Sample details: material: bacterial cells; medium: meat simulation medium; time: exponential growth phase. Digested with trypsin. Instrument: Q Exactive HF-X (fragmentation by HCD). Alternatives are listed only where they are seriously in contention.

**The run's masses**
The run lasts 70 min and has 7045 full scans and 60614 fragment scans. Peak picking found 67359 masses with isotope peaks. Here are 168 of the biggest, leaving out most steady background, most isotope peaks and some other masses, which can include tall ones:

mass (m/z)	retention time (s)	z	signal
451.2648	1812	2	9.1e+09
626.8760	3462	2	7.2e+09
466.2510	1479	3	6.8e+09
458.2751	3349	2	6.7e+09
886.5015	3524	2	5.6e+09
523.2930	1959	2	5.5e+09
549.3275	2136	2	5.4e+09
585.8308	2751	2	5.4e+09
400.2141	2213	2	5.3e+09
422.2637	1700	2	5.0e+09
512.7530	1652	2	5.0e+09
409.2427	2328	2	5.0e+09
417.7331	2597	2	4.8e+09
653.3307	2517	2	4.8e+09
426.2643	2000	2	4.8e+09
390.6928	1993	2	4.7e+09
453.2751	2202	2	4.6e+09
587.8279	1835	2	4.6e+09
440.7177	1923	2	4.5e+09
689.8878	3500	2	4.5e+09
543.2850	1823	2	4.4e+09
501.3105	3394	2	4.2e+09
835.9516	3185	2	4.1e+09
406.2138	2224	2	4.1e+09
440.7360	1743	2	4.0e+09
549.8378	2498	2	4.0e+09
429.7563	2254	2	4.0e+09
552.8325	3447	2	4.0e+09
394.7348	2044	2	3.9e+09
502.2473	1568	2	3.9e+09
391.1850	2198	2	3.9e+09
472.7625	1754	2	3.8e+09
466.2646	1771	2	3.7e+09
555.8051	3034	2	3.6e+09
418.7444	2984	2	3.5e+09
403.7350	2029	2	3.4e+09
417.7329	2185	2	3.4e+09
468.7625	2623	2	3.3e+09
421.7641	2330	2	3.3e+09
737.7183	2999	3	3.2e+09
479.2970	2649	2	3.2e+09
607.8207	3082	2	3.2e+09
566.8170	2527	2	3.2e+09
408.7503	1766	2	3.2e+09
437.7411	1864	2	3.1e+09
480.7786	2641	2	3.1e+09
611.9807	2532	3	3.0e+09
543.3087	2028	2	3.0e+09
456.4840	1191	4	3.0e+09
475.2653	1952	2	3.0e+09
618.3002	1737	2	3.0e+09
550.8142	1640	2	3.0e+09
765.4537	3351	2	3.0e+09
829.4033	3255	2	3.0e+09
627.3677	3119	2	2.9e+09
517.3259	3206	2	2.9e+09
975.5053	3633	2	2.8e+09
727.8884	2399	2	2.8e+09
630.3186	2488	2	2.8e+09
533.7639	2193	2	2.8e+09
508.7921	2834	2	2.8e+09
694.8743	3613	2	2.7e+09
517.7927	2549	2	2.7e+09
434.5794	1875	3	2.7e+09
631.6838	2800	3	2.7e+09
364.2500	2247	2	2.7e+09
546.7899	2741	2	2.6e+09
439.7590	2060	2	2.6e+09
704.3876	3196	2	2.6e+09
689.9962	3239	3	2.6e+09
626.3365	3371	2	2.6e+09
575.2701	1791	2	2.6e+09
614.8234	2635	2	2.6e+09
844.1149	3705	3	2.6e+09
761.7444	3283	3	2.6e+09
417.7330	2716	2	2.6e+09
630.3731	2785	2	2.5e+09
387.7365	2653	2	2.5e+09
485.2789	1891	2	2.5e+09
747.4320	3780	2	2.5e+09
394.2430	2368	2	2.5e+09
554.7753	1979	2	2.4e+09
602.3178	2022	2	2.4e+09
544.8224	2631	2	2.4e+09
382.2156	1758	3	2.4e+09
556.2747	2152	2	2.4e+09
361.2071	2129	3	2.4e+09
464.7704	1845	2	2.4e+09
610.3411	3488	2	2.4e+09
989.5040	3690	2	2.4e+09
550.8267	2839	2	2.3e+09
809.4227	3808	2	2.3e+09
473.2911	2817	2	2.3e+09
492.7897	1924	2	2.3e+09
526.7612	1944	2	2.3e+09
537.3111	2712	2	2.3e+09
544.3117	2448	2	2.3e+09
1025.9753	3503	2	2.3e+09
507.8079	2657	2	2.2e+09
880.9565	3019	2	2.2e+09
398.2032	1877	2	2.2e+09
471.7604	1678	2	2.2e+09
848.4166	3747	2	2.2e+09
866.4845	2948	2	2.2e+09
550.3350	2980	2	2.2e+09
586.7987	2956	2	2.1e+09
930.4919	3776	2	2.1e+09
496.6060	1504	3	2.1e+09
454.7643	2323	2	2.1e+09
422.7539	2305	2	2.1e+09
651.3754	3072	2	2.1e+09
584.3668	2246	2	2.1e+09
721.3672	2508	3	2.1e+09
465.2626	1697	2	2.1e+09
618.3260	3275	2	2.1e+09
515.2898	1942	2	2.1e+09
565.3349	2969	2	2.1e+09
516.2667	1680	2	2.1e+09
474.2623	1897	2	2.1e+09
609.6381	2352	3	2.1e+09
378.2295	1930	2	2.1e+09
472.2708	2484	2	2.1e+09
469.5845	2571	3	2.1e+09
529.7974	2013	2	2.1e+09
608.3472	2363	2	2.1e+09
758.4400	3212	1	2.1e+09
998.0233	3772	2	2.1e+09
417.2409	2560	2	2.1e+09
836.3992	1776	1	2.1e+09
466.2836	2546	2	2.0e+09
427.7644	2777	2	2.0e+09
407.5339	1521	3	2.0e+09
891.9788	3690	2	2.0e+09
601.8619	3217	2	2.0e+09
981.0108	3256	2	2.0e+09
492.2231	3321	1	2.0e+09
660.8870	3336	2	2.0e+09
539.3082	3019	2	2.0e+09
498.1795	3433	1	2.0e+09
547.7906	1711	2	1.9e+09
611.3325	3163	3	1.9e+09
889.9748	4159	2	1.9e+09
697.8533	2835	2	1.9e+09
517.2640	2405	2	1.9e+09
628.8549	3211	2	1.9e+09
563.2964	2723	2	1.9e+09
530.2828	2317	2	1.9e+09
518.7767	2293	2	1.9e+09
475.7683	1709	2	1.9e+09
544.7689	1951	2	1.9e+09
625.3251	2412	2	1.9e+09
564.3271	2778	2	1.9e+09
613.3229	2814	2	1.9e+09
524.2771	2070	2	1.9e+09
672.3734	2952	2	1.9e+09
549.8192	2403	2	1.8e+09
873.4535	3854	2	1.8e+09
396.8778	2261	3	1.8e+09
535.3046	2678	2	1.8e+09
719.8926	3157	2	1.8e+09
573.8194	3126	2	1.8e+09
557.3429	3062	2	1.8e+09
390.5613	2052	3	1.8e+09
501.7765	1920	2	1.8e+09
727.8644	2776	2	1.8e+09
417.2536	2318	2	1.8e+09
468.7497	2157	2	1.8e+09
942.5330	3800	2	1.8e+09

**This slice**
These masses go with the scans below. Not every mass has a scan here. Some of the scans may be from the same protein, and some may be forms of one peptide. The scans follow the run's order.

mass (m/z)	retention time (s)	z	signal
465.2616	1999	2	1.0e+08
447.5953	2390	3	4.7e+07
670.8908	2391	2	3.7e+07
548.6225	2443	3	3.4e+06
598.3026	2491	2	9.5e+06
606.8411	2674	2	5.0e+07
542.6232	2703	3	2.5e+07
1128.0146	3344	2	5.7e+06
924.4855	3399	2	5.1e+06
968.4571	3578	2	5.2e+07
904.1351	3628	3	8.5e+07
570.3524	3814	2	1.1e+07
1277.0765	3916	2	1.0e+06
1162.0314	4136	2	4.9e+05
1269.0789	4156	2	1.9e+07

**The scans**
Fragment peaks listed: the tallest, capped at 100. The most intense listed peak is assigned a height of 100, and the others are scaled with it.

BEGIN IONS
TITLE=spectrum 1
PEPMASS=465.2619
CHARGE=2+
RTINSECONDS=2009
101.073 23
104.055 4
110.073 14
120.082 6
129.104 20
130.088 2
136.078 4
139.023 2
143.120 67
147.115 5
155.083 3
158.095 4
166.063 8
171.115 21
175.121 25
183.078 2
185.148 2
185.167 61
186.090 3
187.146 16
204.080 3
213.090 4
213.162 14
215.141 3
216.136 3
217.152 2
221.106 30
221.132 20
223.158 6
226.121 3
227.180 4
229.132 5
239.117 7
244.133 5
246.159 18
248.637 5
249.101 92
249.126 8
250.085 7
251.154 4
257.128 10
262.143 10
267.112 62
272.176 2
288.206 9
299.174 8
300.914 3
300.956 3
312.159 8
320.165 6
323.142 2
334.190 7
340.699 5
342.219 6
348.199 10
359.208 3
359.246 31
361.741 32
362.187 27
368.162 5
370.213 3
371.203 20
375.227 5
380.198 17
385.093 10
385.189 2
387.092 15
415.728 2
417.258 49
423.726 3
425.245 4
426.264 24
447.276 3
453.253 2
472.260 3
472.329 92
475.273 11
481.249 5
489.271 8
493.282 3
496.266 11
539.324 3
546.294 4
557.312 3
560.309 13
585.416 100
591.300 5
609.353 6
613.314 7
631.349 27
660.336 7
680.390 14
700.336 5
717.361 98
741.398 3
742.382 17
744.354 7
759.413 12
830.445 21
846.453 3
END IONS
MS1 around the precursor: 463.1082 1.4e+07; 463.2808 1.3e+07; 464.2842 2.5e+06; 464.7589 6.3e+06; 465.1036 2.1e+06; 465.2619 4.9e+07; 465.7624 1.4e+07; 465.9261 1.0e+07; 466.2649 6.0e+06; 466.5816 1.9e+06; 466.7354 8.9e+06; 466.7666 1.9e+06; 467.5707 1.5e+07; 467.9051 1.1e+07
Hits:
1. VLGNEEIR (confidence 99%)
Peak assignments: 158.10 y_1-NH3 | 175.12 y_1 | 185.17 a_2 | 213.16 b_2 | 288.21 y_2 | 415.73 y_7²⁺ | 546.29 y_4 | 660.34 y_5 | 700.34 y_6-NH3 | 717.36 y_6 | 830.45 y_7
Further peaks fit a co-eluting peptide: TFALHSPR [z=2] - 249.13 b_2 | 272.18 y_2 | 320.17 b_3 | 359.21 y_3 | 496.27 y_4 | 609.35 y_5 | 680.39 y_6

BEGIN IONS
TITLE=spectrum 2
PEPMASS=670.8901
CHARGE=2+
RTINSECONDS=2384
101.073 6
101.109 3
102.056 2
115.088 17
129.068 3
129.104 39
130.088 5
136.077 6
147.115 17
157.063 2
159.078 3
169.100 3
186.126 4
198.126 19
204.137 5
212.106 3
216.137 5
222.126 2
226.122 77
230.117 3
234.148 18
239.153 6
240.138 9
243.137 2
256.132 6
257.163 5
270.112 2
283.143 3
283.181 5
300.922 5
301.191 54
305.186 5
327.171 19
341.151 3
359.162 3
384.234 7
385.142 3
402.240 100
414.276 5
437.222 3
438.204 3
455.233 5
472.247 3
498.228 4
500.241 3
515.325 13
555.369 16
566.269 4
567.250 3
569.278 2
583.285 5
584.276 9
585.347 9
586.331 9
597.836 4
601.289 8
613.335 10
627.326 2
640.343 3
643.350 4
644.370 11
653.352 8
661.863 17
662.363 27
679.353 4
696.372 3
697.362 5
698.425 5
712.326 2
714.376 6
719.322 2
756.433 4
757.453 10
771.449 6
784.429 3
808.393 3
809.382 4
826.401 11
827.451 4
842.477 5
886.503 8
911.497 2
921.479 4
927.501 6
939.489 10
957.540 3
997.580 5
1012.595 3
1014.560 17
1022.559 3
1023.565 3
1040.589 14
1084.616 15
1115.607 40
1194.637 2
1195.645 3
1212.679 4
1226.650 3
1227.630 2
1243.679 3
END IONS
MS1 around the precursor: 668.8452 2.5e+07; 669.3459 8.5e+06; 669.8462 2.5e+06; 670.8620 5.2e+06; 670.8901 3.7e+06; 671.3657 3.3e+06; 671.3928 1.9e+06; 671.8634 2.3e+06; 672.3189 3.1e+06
Hits:
1. KQSGLEIGNLPGK (confidence 99%)
Peak assignments: 101.07 imm(Q) | 101.11 a_1 | 102.06 imm(E) | 129.10 y_1-H2O | 130.09 y_1-NH3 | 147.12 y_1 | 186.13 y_2-H2O | 204.14 y_2 | 239.15 b_2-H2O | 240.14 b_2-NH3 | 257.16 b_2 | 283.18 y_3-H2O | 301.19 y_3 | 327.17 b_3-NH3 | 414.28 y_4 | 585.35 y_6 | 597.84 b_12²⁺ | 643.35 b_6 | 698.43 y_7 | 756.43 b_7 | 927.50 b_9 | 997.58 y_10 | 1012.60 a_10 | 1023.57 b_10-NH3 | 1040.59 b_10 | 1084.62 y_11 | 1195.65 y_12-NH3 | 1212.68 y_12

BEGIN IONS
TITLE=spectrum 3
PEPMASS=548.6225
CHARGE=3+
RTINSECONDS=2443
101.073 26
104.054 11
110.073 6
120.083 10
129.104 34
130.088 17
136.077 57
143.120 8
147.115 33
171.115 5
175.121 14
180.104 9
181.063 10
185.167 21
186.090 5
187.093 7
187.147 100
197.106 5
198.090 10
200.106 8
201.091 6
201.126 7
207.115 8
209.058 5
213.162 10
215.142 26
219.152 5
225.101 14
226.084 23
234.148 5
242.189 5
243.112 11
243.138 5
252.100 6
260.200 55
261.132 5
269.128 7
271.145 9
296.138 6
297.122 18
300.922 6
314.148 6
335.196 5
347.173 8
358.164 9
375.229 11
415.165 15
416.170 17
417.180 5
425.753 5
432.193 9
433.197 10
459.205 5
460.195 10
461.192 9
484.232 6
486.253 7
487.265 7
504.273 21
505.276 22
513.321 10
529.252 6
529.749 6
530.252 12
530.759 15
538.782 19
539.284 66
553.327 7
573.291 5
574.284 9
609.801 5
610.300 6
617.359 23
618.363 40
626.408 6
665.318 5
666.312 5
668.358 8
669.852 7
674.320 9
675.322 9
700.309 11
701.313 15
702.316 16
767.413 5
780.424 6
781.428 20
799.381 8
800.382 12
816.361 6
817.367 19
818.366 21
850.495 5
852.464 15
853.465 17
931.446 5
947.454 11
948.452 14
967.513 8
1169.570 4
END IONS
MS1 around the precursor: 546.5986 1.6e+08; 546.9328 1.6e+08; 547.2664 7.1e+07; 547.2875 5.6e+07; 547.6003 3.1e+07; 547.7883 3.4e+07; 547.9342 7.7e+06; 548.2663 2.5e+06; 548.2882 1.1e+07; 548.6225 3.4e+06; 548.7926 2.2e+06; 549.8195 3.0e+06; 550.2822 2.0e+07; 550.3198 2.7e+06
Hits:
1. VIIM[Oxidation]TDADVDGAHIR as its M+2 isotope (confidence 70%)
Peak assignments: 104.05 imm(M) | 110.07 imm(H) | 175.12 y_1 | 185.17 a_2 | 213.16 b_2 | 553.33 y_5 | 668.36 y_6 | 1169.57 y_11

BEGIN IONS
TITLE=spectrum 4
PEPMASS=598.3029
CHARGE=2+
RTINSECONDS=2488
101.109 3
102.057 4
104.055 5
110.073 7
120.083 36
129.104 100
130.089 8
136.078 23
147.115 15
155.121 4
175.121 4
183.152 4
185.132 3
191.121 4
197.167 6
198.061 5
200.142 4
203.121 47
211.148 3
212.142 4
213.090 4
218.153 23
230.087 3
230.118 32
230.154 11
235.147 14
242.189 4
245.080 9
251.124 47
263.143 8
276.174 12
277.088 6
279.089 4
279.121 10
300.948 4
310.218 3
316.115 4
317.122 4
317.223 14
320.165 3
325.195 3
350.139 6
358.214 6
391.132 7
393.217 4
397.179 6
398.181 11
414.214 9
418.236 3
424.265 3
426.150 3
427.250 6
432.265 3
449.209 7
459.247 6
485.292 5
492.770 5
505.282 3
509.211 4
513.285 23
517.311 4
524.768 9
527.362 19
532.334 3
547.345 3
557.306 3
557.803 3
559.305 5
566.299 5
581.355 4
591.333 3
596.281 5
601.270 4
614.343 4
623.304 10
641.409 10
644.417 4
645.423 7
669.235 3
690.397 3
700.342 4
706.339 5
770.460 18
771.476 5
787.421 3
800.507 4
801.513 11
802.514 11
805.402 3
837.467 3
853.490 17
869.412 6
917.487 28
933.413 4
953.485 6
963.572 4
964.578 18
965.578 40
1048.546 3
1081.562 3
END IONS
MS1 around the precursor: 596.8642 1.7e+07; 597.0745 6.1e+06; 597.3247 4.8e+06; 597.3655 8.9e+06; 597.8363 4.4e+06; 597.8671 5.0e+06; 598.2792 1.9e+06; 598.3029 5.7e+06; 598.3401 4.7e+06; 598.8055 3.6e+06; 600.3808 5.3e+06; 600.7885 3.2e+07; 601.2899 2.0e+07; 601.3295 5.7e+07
Hits:
1. FMM[Oxidation]ENPIVAK (confidence 99%)
Peak assignments: 101.11 imm(K) | 102.06 imm(E) | 104.06 imm(M) | 120.08 imm(F) | 129.10 y_1-H2O | 130.09 y_1-NH3 | 147.12 y_1 | 200.14 y_2-H2O | 218.15 y_2 | 251.12 a_2 | 279.12 b_2 | 310.22 PIV internal | 317.22 y_3 | 391.13 M[Oxidation]EN internal | 427.25 y_8-CH4SO²⁺ | 459.25 y_8²⁺ | 492.77 y_9-CH4SO²⁺ | 524.77 y_9²⁺ | 527.36 y_5 | 641.41 y_6 | 853.49 y_8-CH4SO | 917.49 y_8
Further peaks fit a co-eluting peptide: TKYGVLVGSIR [z=2] - 175.12 y_1 | 230.15 b_2 | 393.22 b_3 | 432.27 y_4 | 644.42 y_6 | 800.51 y_8 | 963.57 y_9

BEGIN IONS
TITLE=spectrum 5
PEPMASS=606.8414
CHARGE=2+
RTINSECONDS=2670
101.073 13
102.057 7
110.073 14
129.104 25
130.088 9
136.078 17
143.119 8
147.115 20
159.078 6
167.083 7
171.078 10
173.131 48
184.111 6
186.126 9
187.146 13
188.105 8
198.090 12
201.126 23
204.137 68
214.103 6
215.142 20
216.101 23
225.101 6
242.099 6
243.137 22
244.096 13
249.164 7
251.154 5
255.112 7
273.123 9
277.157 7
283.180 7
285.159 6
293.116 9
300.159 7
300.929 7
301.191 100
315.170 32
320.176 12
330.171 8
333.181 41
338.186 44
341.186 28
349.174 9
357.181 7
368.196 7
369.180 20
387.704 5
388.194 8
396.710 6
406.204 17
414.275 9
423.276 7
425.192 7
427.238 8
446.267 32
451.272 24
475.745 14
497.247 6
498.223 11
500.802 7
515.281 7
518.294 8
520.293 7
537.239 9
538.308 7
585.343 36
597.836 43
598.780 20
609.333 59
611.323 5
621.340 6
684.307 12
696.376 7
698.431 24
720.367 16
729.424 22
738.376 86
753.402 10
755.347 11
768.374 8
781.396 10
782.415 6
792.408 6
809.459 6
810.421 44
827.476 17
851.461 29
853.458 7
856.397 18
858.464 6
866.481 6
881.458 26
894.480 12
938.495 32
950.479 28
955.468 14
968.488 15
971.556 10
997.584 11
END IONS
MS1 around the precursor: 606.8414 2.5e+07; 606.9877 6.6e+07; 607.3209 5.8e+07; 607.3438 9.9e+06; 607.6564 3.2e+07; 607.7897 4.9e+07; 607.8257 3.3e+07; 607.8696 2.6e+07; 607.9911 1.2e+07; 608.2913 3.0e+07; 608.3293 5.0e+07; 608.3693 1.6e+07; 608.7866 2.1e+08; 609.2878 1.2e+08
Relative to scan 2, the neutral mass is about 128.10 Da lighter. The peaks in common include scan 2's y_1, y_2, y_3, y_4, y_6, y_7 and y_10.
Hits:
1. QSGLEIGNLPGK (confidence 99%)
Peak assignments: 101.07 a_1 | 102.06 imm(E) | 129.10 y_1-H2O | 130.09 y_1-NH3 | 147.12 y_1 | 186.13 y_2-H2O | 188.11 a_2 | 198.09 b_2-H2O | 204.14 y_2 | 216.10 b_2 | 255.11 b_3-H2O | 273.12 b_3 | 283.18 y_3-H2O | 285.16 IGN internal | 300.16 GLE internal | 301.19 y_3 | 368.20 b_4-H2O | 369.18 b_4-NH3 | 414.28 y_4 | 497.25 b_5-H2O | 498.22 b_5-NH3 | 585.34 y_6 | 597.84 precursor-H2O²⁺ | 698.43 y_7 | 781.40 b_8-H2O | 809.46 y_8-H2O | 827.48 y_8 | 894.48 b_9-H2O | 997.58 y_10
Further peaks fit a co-eluting peptide: LSHISTGGGASLEYLEGK [z=3] - 201.13 b_2 | 333.18 y_3 | 338.19 b_3 | 446.27 y_4 | 451.27 b_4 | 538.31 b_5 | 609.33 y_5 | 696.38 b_7 | 738.38 y_6 | 753.40 b_8 | 810.42 b_9 | 851.46 y_7 | 881.46 b_10 | 938.50 y_8 | 968.49 b_11

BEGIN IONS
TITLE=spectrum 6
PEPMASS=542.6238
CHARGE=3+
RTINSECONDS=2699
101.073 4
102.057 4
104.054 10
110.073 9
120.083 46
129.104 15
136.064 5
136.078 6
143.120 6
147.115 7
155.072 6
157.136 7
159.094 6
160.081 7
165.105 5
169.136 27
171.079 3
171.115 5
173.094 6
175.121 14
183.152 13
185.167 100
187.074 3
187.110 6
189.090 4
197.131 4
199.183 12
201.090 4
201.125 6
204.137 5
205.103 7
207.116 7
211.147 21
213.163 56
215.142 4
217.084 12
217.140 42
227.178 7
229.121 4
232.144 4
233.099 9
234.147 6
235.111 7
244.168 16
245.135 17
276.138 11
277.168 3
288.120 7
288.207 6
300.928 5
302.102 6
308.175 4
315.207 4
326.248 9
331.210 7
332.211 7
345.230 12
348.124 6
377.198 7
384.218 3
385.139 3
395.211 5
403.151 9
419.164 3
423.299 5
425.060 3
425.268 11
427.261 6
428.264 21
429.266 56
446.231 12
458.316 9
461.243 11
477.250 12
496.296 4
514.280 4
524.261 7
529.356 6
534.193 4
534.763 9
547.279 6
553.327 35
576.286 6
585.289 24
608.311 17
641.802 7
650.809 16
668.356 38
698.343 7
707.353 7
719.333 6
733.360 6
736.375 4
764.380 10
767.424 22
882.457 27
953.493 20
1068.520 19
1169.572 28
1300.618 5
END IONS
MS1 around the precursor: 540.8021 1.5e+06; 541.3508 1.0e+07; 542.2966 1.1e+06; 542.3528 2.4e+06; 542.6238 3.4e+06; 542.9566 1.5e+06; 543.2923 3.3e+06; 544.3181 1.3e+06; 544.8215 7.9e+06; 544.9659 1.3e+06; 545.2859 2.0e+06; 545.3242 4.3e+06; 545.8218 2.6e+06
Hits:
1. LVIMTDADVDGAHIR (confidence 65%)
2. VIIMTDADVDGAHIR (confidence 25%)
Different peptides fit this precursor.
Peak assignments (top candidate): 104.05 imm(M) | 110.07 imm(H) | 175.12 y_1 | 185.17 a_2 | 187.07 DA internal | 189.09 TD-CO internal | 205.10 MT-CO internal | 213.16 b_2 | 217.08 TD internal | 217.14 IM-CO internal | 233.10 MT internal | 245.14 IM internal | 277.17 y_5²⁺ | 288.12 TDA internal | 288.21 y_2 | 302.10 DAD internal | 326.25 b_3 | 348.12 MTD internal | 384.22 y_7²⁺ | 403.15 TDAD internal | 419.16 MTDA internal | 425.27 y_3 | 477.25 y_9²⁺ | 534.76 y_10²⁺ | 553.33 y_5 | 576.29 y_11-H2O²⁺ | 585.29 y_11²⁺ | 641.80 y_12-H2O²⁺ | 650.81 y_12²⁺ | 668.36 y_6 | 698.34 y_13-H2O²⁺ | 707.35 y_13²⁺ | 767.42 y_7 | 882.46 y_8 | 953.49 y_9 | 1068.52 y_10 | 1169.57 y_11 | 1300.62 y_12

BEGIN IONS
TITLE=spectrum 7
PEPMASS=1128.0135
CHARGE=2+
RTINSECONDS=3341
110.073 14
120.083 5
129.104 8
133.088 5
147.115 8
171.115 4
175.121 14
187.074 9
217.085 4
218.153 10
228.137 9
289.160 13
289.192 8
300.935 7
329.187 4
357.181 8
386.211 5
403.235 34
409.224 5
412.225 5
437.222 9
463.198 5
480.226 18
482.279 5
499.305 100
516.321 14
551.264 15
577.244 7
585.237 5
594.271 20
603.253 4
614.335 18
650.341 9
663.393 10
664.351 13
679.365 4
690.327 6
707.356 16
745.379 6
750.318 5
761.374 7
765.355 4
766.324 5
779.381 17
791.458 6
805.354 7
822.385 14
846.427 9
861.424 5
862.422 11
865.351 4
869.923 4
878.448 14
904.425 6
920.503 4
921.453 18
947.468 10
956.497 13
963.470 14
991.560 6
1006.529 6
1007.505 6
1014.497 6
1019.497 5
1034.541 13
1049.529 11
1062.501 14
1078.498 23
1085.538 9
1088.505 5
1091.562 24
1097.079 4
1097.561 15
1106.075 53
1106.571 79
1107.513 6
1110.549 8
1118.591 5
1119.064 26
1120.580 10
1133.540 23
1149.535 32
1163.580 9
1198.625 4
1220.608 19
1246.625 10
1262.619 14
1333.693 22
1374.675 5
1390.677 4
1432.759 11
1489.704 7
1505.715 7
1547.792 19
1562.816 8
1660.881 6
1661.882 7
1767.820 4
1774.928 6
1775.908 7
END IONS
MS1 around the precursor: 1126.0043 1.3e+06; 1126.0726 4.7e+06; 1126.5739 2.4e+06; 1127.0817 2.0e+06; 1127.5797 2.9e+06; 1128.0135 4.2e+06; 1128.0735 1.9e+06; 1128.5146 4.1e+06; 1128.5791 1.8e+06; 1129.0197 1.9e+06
Hits:
1. GLGEMDFDQLADTTM[Oxidation]DPINR (confidence 99%)
Peak assignments: 120.08 imm(F) | 171.12 b_2 | 175.12 y_1 | 228.14 b_3 | 329.19 a_4 | 357.18 b_4 | 482.28 y_4-NH3 | 499.31 y_4 | 585.24 b_6-H2O | 603.25 b_6 | 614.34 y_5 | 750.32 b_7 | 761.37 y_6 | 862.42 y_7 | 865.35 b_8 | 963.47 y_8 | 1014.50 y_9-CH4SO | 1078.50 y_9 | 1085.54 y_10-CH4SO | 1149.54 y_10 | 1198.63 y_11-CH4SO | 1262.62 y_11 | 1390.68 y_12 | 1505.72 y_13 | 1767.82 y_15

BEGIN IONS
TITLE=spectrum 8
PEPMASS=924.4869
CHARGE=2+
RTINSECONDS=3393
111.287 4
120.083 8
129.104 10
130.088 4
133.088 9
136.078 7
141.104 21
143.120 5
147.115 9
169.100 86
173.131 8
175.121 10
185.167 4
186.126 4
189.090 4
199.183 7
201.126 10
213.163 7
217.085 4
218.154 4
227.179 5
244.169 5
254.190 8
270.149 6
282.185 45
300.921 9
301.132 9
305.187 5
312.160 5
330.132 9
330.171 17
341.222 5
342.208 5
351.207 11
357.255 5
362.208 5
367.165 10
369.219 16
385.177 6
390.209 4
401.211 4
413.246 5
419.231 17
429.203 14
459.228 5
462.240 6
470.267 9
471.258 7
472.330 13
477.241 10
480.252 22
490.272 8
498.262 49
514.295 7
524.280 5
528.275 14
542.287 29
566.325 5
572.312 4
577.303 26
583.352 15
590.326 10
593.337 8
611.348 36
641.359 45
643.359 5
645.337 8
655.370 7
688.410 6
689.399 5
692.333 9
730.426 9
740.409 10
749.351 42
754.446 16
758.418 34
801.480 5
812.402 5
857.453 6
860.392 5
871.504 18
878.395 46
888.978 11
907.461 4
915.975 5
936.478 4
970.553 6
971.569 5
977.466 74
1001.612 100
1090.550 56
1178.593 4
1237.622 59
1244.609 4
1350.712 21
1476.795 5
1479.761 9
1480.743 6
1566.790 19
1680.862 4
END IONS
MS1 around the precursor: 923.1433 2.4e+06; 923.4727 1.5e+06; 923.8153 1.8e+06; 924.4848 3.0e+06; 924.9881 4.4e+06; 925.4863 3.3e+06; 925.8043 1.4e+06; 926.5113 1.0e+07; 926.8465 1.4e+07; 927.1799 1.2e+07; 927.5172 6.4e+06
Hits:
1. PALSELFIVEGDSAGGSAK (confidence 50%)
2. PAISELFIVEGDSAGGSAK (confidence 50%)
The sequence fits with Ile and with Leu.
Peak assignments (top candidate): 120.08 imm(F) | 129.10 y_1-H2O | 130.09 y_1-NH3 | 141.10 a_2 | 147.12 y_1 | 169.10 b_2 | 185.17 IV-CO internal | 189.09 SE-CO internal | 201.13 y_2-NH3 | 213.16 IV internal | 217.09 SE internal | 218.15 y_2 | 254.19 a_3 | 282.19 b_3 | 305.19 y_3 | 312.16 LSE-H2O internal | 330.17 LSE internal | 341.22 a_4 | 342.21 IVE internal | 351.21 b_4-H2O | 362.21 y_4 | 369.22 b_4 | 390.21 ELF internal | 401.21 ALSE internal | 419.23 y_5 | 470.27 a_5 | 477.24 SELF internal | 480.25 b_5-H2O | 490.27 y_6 | 498.26 b_5 | 577.30 y_7 | 583.35 a_6 | 593.34 b_6-H2O | 611.35 b_6 | 692.33 y_8 | 730.43 a_7 | 740.41 b_7-H2O | 749.35 y_9 | 758.42 b_7 | 860.39 y_10-H2O | 871.50 b_8 | 878.40 y_10 | 915.98 precursor-NH3²⁺ | 977.47 y_11 | 1090.55 y_12 | 1237.62 y_13 | 1350.71 y_14 | 1479.76 y_15 | 1566.79 y_16

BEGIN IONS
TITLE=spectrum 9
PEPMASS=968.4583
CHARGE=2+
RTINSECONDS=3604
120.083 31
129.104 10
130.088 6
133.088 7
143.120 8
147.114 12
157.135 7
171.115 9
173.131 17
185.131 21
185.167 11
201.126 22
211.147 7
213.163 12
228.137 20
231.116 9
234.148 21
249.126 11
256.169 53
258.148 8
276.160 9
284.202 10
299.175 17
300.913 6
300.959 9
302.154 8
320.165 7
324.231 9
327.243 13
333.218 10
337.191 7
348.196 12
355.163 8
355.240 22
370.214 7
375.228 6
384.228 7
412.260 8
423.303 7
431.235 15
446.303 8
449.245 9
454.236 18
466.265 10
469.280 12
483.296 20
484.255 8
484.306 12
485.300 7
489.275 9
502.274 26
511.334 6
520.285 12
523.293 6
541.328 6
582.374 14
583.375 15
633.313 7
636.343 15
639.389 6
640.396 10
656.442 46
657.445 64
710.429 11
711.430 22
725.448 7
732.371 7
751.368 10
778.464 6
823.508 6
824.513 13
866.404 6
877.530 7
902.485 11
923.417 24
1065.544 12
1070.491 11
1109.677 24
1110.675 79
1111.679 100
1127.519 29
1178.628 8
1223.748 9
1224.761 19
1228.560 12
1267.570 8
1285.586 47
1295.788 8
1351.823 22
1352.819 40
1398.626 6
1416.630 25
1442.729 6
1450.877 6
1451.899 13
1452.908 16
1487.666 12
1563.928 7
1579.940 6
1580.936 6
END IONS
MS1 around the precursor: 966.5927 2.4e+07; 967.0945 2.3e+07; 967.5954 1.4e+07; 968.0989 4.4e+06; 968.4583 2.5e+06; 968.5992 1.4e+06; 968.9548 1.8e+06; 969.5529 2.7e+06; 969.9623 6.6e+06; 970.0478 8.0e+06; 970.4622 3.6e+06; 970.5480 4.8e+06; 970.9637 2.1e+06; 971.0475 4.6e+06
Hits:
1. SLFTAMGTGFGDDFNVEK (confidence 99%)
Peak assignments: 120.08 imm(F) | 129.10 y_1-H2O | 130.09 y_1-NH3 | 147.11 y_1 | 173.13 a_2 | 201.13 b_2 | 258.15 y_2-H2O | 276.16 y_2 | 302.15 FTA-H2O internal | 320.17 FTA internal | 348.20 b_3 | 375.23 y_3 | 431.24 b_4-H2O | 449.25 b_4 | 489.28 y_4 | 502.27 b_5-H2O | 520.29 b_5 | 633.31 b_6-H2O | 636.34 y_5 | 751.37 y_6 | 923.42 y_8 | 1127.52 y_10 | 1228.56 y_11 | 1267.57 y_12-H2O | 1285.59 y_12 | 1398.63 y_13-H2O | 1416.63 y_13 | 1487.67 y_14

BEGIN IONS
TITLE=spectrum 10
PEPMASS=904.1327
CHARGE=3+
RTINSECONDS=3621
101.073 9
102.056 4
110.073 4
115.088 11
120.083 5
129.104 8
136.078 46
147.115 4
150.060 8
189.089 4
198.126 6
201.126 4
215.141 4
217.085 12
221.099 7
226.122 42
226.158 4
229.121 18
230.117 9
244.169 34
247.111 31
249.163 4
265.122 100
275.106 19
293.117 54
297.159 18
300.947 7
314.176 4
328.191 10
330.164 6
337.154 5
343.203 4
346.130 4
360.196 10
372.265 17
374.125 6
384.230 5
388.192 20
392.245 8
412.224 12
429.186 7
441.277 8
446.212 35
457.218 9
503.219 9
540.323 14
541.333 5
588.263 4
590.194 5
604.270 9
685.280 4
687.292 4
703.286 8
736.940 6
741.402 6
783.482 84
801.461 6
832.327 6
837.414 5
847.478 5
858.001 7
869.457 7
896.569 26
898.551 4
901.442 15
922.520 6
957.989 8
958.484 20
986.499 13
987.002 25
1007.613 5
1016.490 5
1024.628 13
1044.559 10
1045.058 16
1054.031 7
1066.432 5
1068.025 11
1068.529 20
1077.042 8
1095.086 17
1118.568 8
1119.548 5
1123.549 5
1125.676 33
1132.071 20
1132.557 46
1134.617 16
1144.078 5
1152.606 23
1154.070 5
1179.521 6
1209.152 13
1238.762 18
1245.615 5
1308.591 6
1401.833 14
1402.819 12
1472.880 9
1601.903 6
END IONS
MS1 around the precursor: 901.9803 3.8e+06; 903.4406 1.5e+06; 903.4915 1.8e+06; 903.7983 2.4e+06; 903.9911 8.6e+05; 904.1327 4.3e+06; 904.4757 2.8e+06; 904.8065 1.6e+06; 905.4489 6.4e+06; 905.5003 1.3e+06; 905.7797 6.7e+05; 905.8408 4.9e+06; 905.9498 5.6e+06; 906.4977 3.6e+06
Hits:
1. EYLDTDEELEAYLTQLPSNIKPK as its M+1 isotope (confidence 99%)
Peak assignments: 101.07 imm(Q) | 102.06 a_1 | 129.10 y_1-H2O | 136.08 imm(Y) | 147.12 y_1 | 189.09 DT-CO internal | 201.13 LD-CO internal | 215.14 LT internal | 217.09 DT internal | 226.16 y_2-H2O | 229.12 LD internal | 230.12 TQ internal | 244.17 y_2 | 265.12 a_2 | 275.11 b_2-H2O | 293.12 b_2 | 314.18 LEA internal | 343.20 LTQ internal | 346.13 TDE internal | 372.27 y_3 | 374.13 DEE internal | 388.19 b_3-H2O | 392.25 y_7²⁺ | 412.22 LPSN internal | 503.22 b_4-H2O | 540.32 PSNIK internal | 604.27 b_5-H2O | 736.94 y_13²⁺ | 783.48 y_7 | 801.46 y_14²⁺ | 858.00 y_15²⁺ | 896.57 y_8 | 922.52 y_16²⁺ | 1024.63 y_9 | 1044.56 y_18²⁺ | 1045.06 y_18²⁺ isotope | 1095.09 y_19²⁺ | 1125.68 y_10 | 1144.08 y_20-NH3²⁺ | 1152.61 y_20²⁺ | 1209.15 y_21²⁺ | 1238.76 y_11 | 1401.83 y_12 | 1601.90 y_14

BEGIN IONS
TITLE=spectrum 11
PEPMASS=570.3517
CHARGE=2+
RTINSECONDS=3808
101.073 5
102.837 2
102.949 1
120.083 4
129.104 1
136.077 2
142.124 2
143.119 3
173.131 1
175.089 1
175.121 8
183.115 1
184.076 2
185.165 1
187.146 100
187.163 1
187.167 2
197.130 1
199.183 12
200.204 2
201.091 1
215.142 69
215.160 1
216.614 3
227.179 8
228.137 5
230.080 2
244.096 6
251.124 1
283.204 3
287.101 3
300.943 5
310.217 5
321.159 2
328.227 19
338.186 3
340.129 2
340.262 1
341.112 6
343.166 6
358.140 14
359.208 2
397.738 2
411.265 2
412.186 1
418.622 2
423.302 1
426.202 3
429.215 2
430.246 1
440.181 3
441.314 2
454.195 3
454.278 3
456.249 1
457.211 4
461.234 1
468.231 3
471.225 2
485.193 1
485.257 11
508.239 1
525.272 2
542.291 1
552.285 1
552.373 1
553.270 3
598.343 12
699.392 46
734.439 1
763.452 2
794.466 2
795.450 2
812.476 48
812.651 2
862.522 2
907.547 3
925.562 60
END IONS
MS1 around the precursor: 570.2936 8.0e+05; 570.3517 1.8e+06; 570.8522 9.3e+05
Hits:
1. TLLLTLFYR (confidence 99%)
Peak assignments: 120.08 imm(F) | 136.08 imm(Y) | 175.12 y_1 | 187.15 a_2 | 197.13 b_2-H2O | 199.18 LL-CO internal | 215.14 b_2 | 227.18 LL internal | 310.22 b_3-H2O | 321.16 y_2-NH3 | 328.23 b_3 | 338.19 y_2 | 340.26 LLL internal | 397.74 y_6-H2O²⁺ | 423.30 b_4-H2O | 441.31 b_4 | 454.28 y_7-H2O²⁺ | 468.23 y_3-NH3 | 485.26 y_3 | 598.34 y_4 | 699.39 y_5 | 794.47 y_6-H2O | 795.45 y_6-NH3 | 812.48 y_6 | 907.55 y_7-H2O | 925.56 y_7

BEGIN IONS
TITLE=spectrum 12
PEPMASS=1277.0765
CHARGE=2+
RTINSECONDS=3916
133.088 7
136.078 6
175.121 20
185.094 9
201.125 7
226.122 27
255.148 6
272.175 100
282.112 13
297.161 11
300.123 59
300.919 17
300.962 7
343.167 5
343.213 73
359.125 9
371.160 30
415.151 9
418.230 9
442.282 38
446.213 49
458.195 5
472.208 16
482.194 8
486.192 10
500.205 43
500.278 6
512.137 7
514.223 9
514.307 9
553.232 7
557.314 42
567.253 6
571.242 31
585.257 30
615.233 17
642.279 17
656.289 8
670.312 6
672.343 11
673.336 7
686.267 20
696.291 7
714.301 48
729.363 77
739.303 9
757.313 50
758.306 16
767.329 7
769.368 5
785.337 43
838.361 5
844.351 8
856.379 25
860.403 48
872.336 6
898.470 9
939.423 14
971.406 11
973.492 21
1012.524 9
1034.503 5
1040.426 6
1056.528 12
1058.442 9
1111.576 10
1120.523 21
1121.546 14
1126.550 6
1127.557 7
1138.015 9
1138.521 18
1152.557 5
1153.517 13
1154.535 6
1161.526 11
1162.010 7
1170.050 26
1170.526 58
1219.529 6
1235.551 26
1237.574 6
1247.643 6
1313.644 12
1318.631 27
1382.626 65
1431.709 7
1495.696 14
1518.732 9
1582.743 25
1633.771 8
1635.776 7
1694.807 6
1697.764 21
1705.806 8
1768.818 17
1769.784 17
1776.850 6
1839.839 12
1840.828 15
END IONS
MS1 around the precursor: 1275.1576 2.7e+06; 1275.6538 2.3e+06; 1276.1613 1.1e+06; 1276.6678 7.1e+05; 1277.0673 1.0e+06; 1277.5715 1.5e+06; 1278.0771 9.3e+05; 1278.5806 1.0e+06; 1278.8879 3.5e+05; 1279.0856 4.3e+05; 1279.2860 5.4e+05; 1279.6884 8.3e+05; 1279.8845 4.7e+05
Hits:
1. VDPSDAEAADSIFDM[Oxidation]LMGDDVAPR (confidence 99%)
Peak assignments: 175.12 y_1 | 185.09 PS internal | 201.13 SI internal | 255.15 y_2-NH3 | 272.18 y_2 | 282.11 DPS-H2O internal | 300.12 DPS internal | 343.17 AEAA internal | 343.21 y_3 | 371.16 PSDA internal | 415.15 DPSD internal | 442.28 y_4 | 500.21 PSDAE internal | 514.22 b_5 | 557.31 y_5 | 567.25 b_6-H2O | 571.24 PSDAEA internal | 585.26 b_6 | 672.34 y_6 | 696.29 b_7-H2O | 714.30 b_7 | 729.36 y_7 | 767.33 b_8-H2O | 785.34 b_8 | 838.36 b_9-H2O | 856.38 b_9 | 860.40 y_8 | 971.41 b_10 | 973.49 y_9 | 1040.43 b_11-H2O | 1056.53 y_10-CH4SO | 1058.44 b_11 | 1120.52 y_10 | 1153.52 b_12-H2O | 1161.53 y_22-NH3²⁺ | 1235.55 y_11 | 1318.63 y_12-CH4SO | 1382.63 y_12 | 1431.71 y_13-CH4SO | 1495.70 y_13 | 1582.74 y_14 | 1633.77 y_15-CH4SO | 1697.76 y_15 | 1768.82 y_16 | 1839.84 y_17 | 1840.83 y_17 isotope

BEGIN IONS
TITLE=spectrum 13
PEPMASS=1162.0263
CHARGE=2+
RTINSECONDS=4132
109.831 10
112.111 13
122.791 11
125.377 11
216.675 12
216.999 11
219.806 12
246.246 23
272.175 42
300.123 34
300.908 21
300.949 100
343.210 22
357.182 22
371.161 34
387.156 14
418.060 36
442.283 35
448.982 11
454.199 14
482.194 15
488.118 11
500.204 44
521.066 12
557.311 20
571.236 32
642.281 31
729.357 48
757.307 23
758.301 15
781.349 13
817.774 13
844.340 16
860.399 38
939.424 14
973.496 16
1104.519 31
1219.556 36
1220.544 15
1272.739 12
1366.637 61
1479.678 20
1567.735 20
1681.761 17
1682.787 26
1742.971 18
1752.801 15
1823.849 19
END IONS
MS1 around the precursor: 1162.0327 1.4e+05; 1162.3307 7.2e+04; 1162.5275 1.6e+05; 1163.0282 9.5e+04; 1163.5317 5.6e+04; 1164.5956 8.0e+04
Compared with scan 12, this peptide measures about 230.10 Da lighter. Shared peaks include scan 12's y_2, y_3, y_4, y_5, y_7, y_8 and y_9.
Hits:
1. PSDAEAADSIFDMLMGDDVAPR (confidence 99%)
Peak assignments: 272.18 y_2 | 300.12 b_3 | 343.21 y_3 | 371.16 b_4 | 387.16 DAEA internal | 442.28 y_4 | 482.19 b_5-H2O | 500.20 b_5 | 557.31 y_5 | 571.24 b_6 | 642.28 b_7 | 729.36 y_7 | 757.31 b_8 | 844.34 b_9 | 860.40 y_8 | 939.42 b_10-H2O | 973.50 y_9 | 1104.52 y_10 | 1219.56 y_11 | 1366.64 y_12 | 1681.76 y_15 | 1752.80 y_16 | 1823.85 y_17

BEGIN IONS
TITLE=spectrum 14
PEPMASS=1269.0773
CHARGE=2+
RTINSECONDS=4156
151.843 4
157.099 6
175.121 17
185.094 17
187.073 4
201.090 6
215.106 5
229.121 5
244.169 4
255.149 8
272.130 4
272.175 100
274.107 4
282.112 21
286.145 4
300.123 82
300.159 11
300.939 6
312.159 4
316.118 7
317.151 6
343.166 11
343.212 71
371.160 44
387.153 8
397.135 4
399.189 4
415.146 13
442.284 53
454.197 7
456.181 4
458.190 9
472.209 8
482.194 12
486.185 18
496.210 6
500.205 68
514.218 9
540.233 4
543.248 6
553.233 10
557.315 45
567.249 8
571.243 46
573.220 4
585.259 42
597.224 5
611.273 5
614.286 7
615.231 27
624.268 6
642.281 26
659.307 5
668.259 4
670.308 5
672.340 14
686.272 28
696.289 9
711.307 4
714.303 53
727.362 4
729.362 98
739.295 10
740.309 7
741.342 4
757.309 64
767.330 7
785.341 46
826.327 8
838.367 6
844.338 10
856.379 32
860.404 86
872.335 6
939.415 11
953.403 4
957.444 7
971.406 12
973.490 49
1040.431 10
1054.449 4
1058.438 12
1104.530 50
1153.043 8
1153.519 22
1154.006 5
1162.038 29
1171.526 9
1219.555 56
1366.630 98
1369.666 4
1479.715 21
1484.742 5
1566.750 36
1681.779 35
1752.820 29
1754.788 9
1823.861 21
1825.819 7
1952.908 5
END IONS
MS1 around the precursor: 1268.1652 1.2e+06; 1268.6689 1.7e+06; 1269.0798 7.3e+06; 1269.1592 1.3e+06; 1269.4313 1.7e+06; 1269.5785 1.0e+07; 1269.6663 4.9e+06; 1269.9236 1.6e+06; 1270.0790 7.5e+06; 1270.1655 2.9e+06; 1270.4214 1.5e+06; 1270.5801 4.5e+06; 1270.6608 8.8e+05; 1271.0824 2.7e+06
Against scan 12, this peptide measures about 16.00 Da lighter. The peaks in common include scan 12's y_2, y_3, y_4, y_5, y_6, y_7, y_8 and y_9. Moved by the same mass: scan 12's y_10 to 1104.53, y_11 to 1219.56, y_12 to 1366.63, y_13 to 1479.72, y_14 to 1566.75.
Hits:
1. VDPSDAEAADSIFDMLMGDDVAPR (confidence 99%)
Peak assignments: 157.10 PS-CO internal | 175.12 y_1 | 185.09 PS internal | 187.07 DA internal | 201.09 AE internal | 215.11 b_2 | 255.15 y_2-NH3 | 272.13 AEA internal | 272.18 y_2 | 274.11 SDA internal | 282.11 DPS-H2O internal | 286.15 DVA internal | 300.12 DPS internal | 312.16 b_3 | 316.12 DAE internal | 343.17 AEAA internal | 343.21 y_3 | 371.16 PSDA internal | 387.15 DAEA internal | 399.19 b_4 | 442.28 y_4 | 496.21 b_5-H2O | 500.21 PSDAE internal | 514.22 b_5 | 557.32 y_5 | 567.25 b_6-H2O | 571.24 PSDAEA internal | 585.26 b_6 | 672.34 y_6 | 696.29 b_7-H2O | 714.30 b_7 | 729.36 y_7 | 767.33 b_8-H2O | 785.34 b_8 | 838.37 b_9-H2O | 856.38 b_9 | 860.40 y_8 | 953.40 b_10-H2O | 971.41 b_10 | 973.49 y_9 | 1040.43 b_11-H2O | 1058.44 b_11 | 1104.53 y_10 | 1153.52 b_12-H2O | 1162.04 y_22²⁺ | 1171.53 b_12 | 1219.56 y_11 | 1366.63 y_12 | 1479.72 y_13 | 1566.75 y_14 | 1681.78 y_15 | 1752.82 y_16 | 1823.86 y_17 | 1952.91 y_18

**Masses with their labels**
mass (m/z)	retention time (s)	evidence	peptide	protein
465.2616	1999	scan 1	VLGNEEIR	gyrB
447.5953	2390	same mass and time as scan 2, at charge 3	KQSGLEIGNLPGK	gyrB
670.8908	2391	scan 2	KQSGLEIGNLPGK	gyrB
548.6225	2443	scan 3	VIIM[Oxidation]TDADVDGAHIR as its M+2 isotope (uncertain)	gyrB, if the peptide is right
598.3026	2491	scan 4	FMM[Oxidation]ENPIVAK	gyrB
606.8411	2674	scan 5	QSGLEIGNLPGK	gyrB
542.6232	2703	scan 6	LVIMTDADVDGAHIR (uncertain)	-
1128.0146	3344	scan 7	GLGEMDFDQLADTTM[Oxidation]DPINR	gyrB
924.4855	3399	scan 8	PALSELFIVEGDSAGGSAK (I or L uncertain)	gyrB
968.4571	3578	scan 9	SLFTAMGTGFGDDFNVEK	gyrB
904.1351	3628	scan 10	EYLDTDEELEAYLTQLPSNIKPK as its M+1 isotope	gyrB
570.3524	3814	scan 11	TLLLTLFYR	gyrB
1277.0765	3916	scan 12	VDPSDAEAADSIFDM[Oxidation]LMGDDVAPR	gyrB
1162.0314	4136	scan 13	PSDAEAADSIFDMLMGDDVAPR	gyrB
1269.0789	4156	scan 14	VDPSDAEAADSIFDMLMGDDVAPR	gyrB

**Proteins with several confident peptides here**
- Scans 1, 2, 4, 5, 7, 8, 9, 10, 11, 12, 13 and 14: 11 peptides of DNA gyrase subunit B (gyrB, A0ABM9V4C7). These scans cover residues 393-402, 427-439, 448-466, 494-519, 540-548, 578-600, 606-625 and 630-653 of its 669 residues. Scan 3 may belong here too.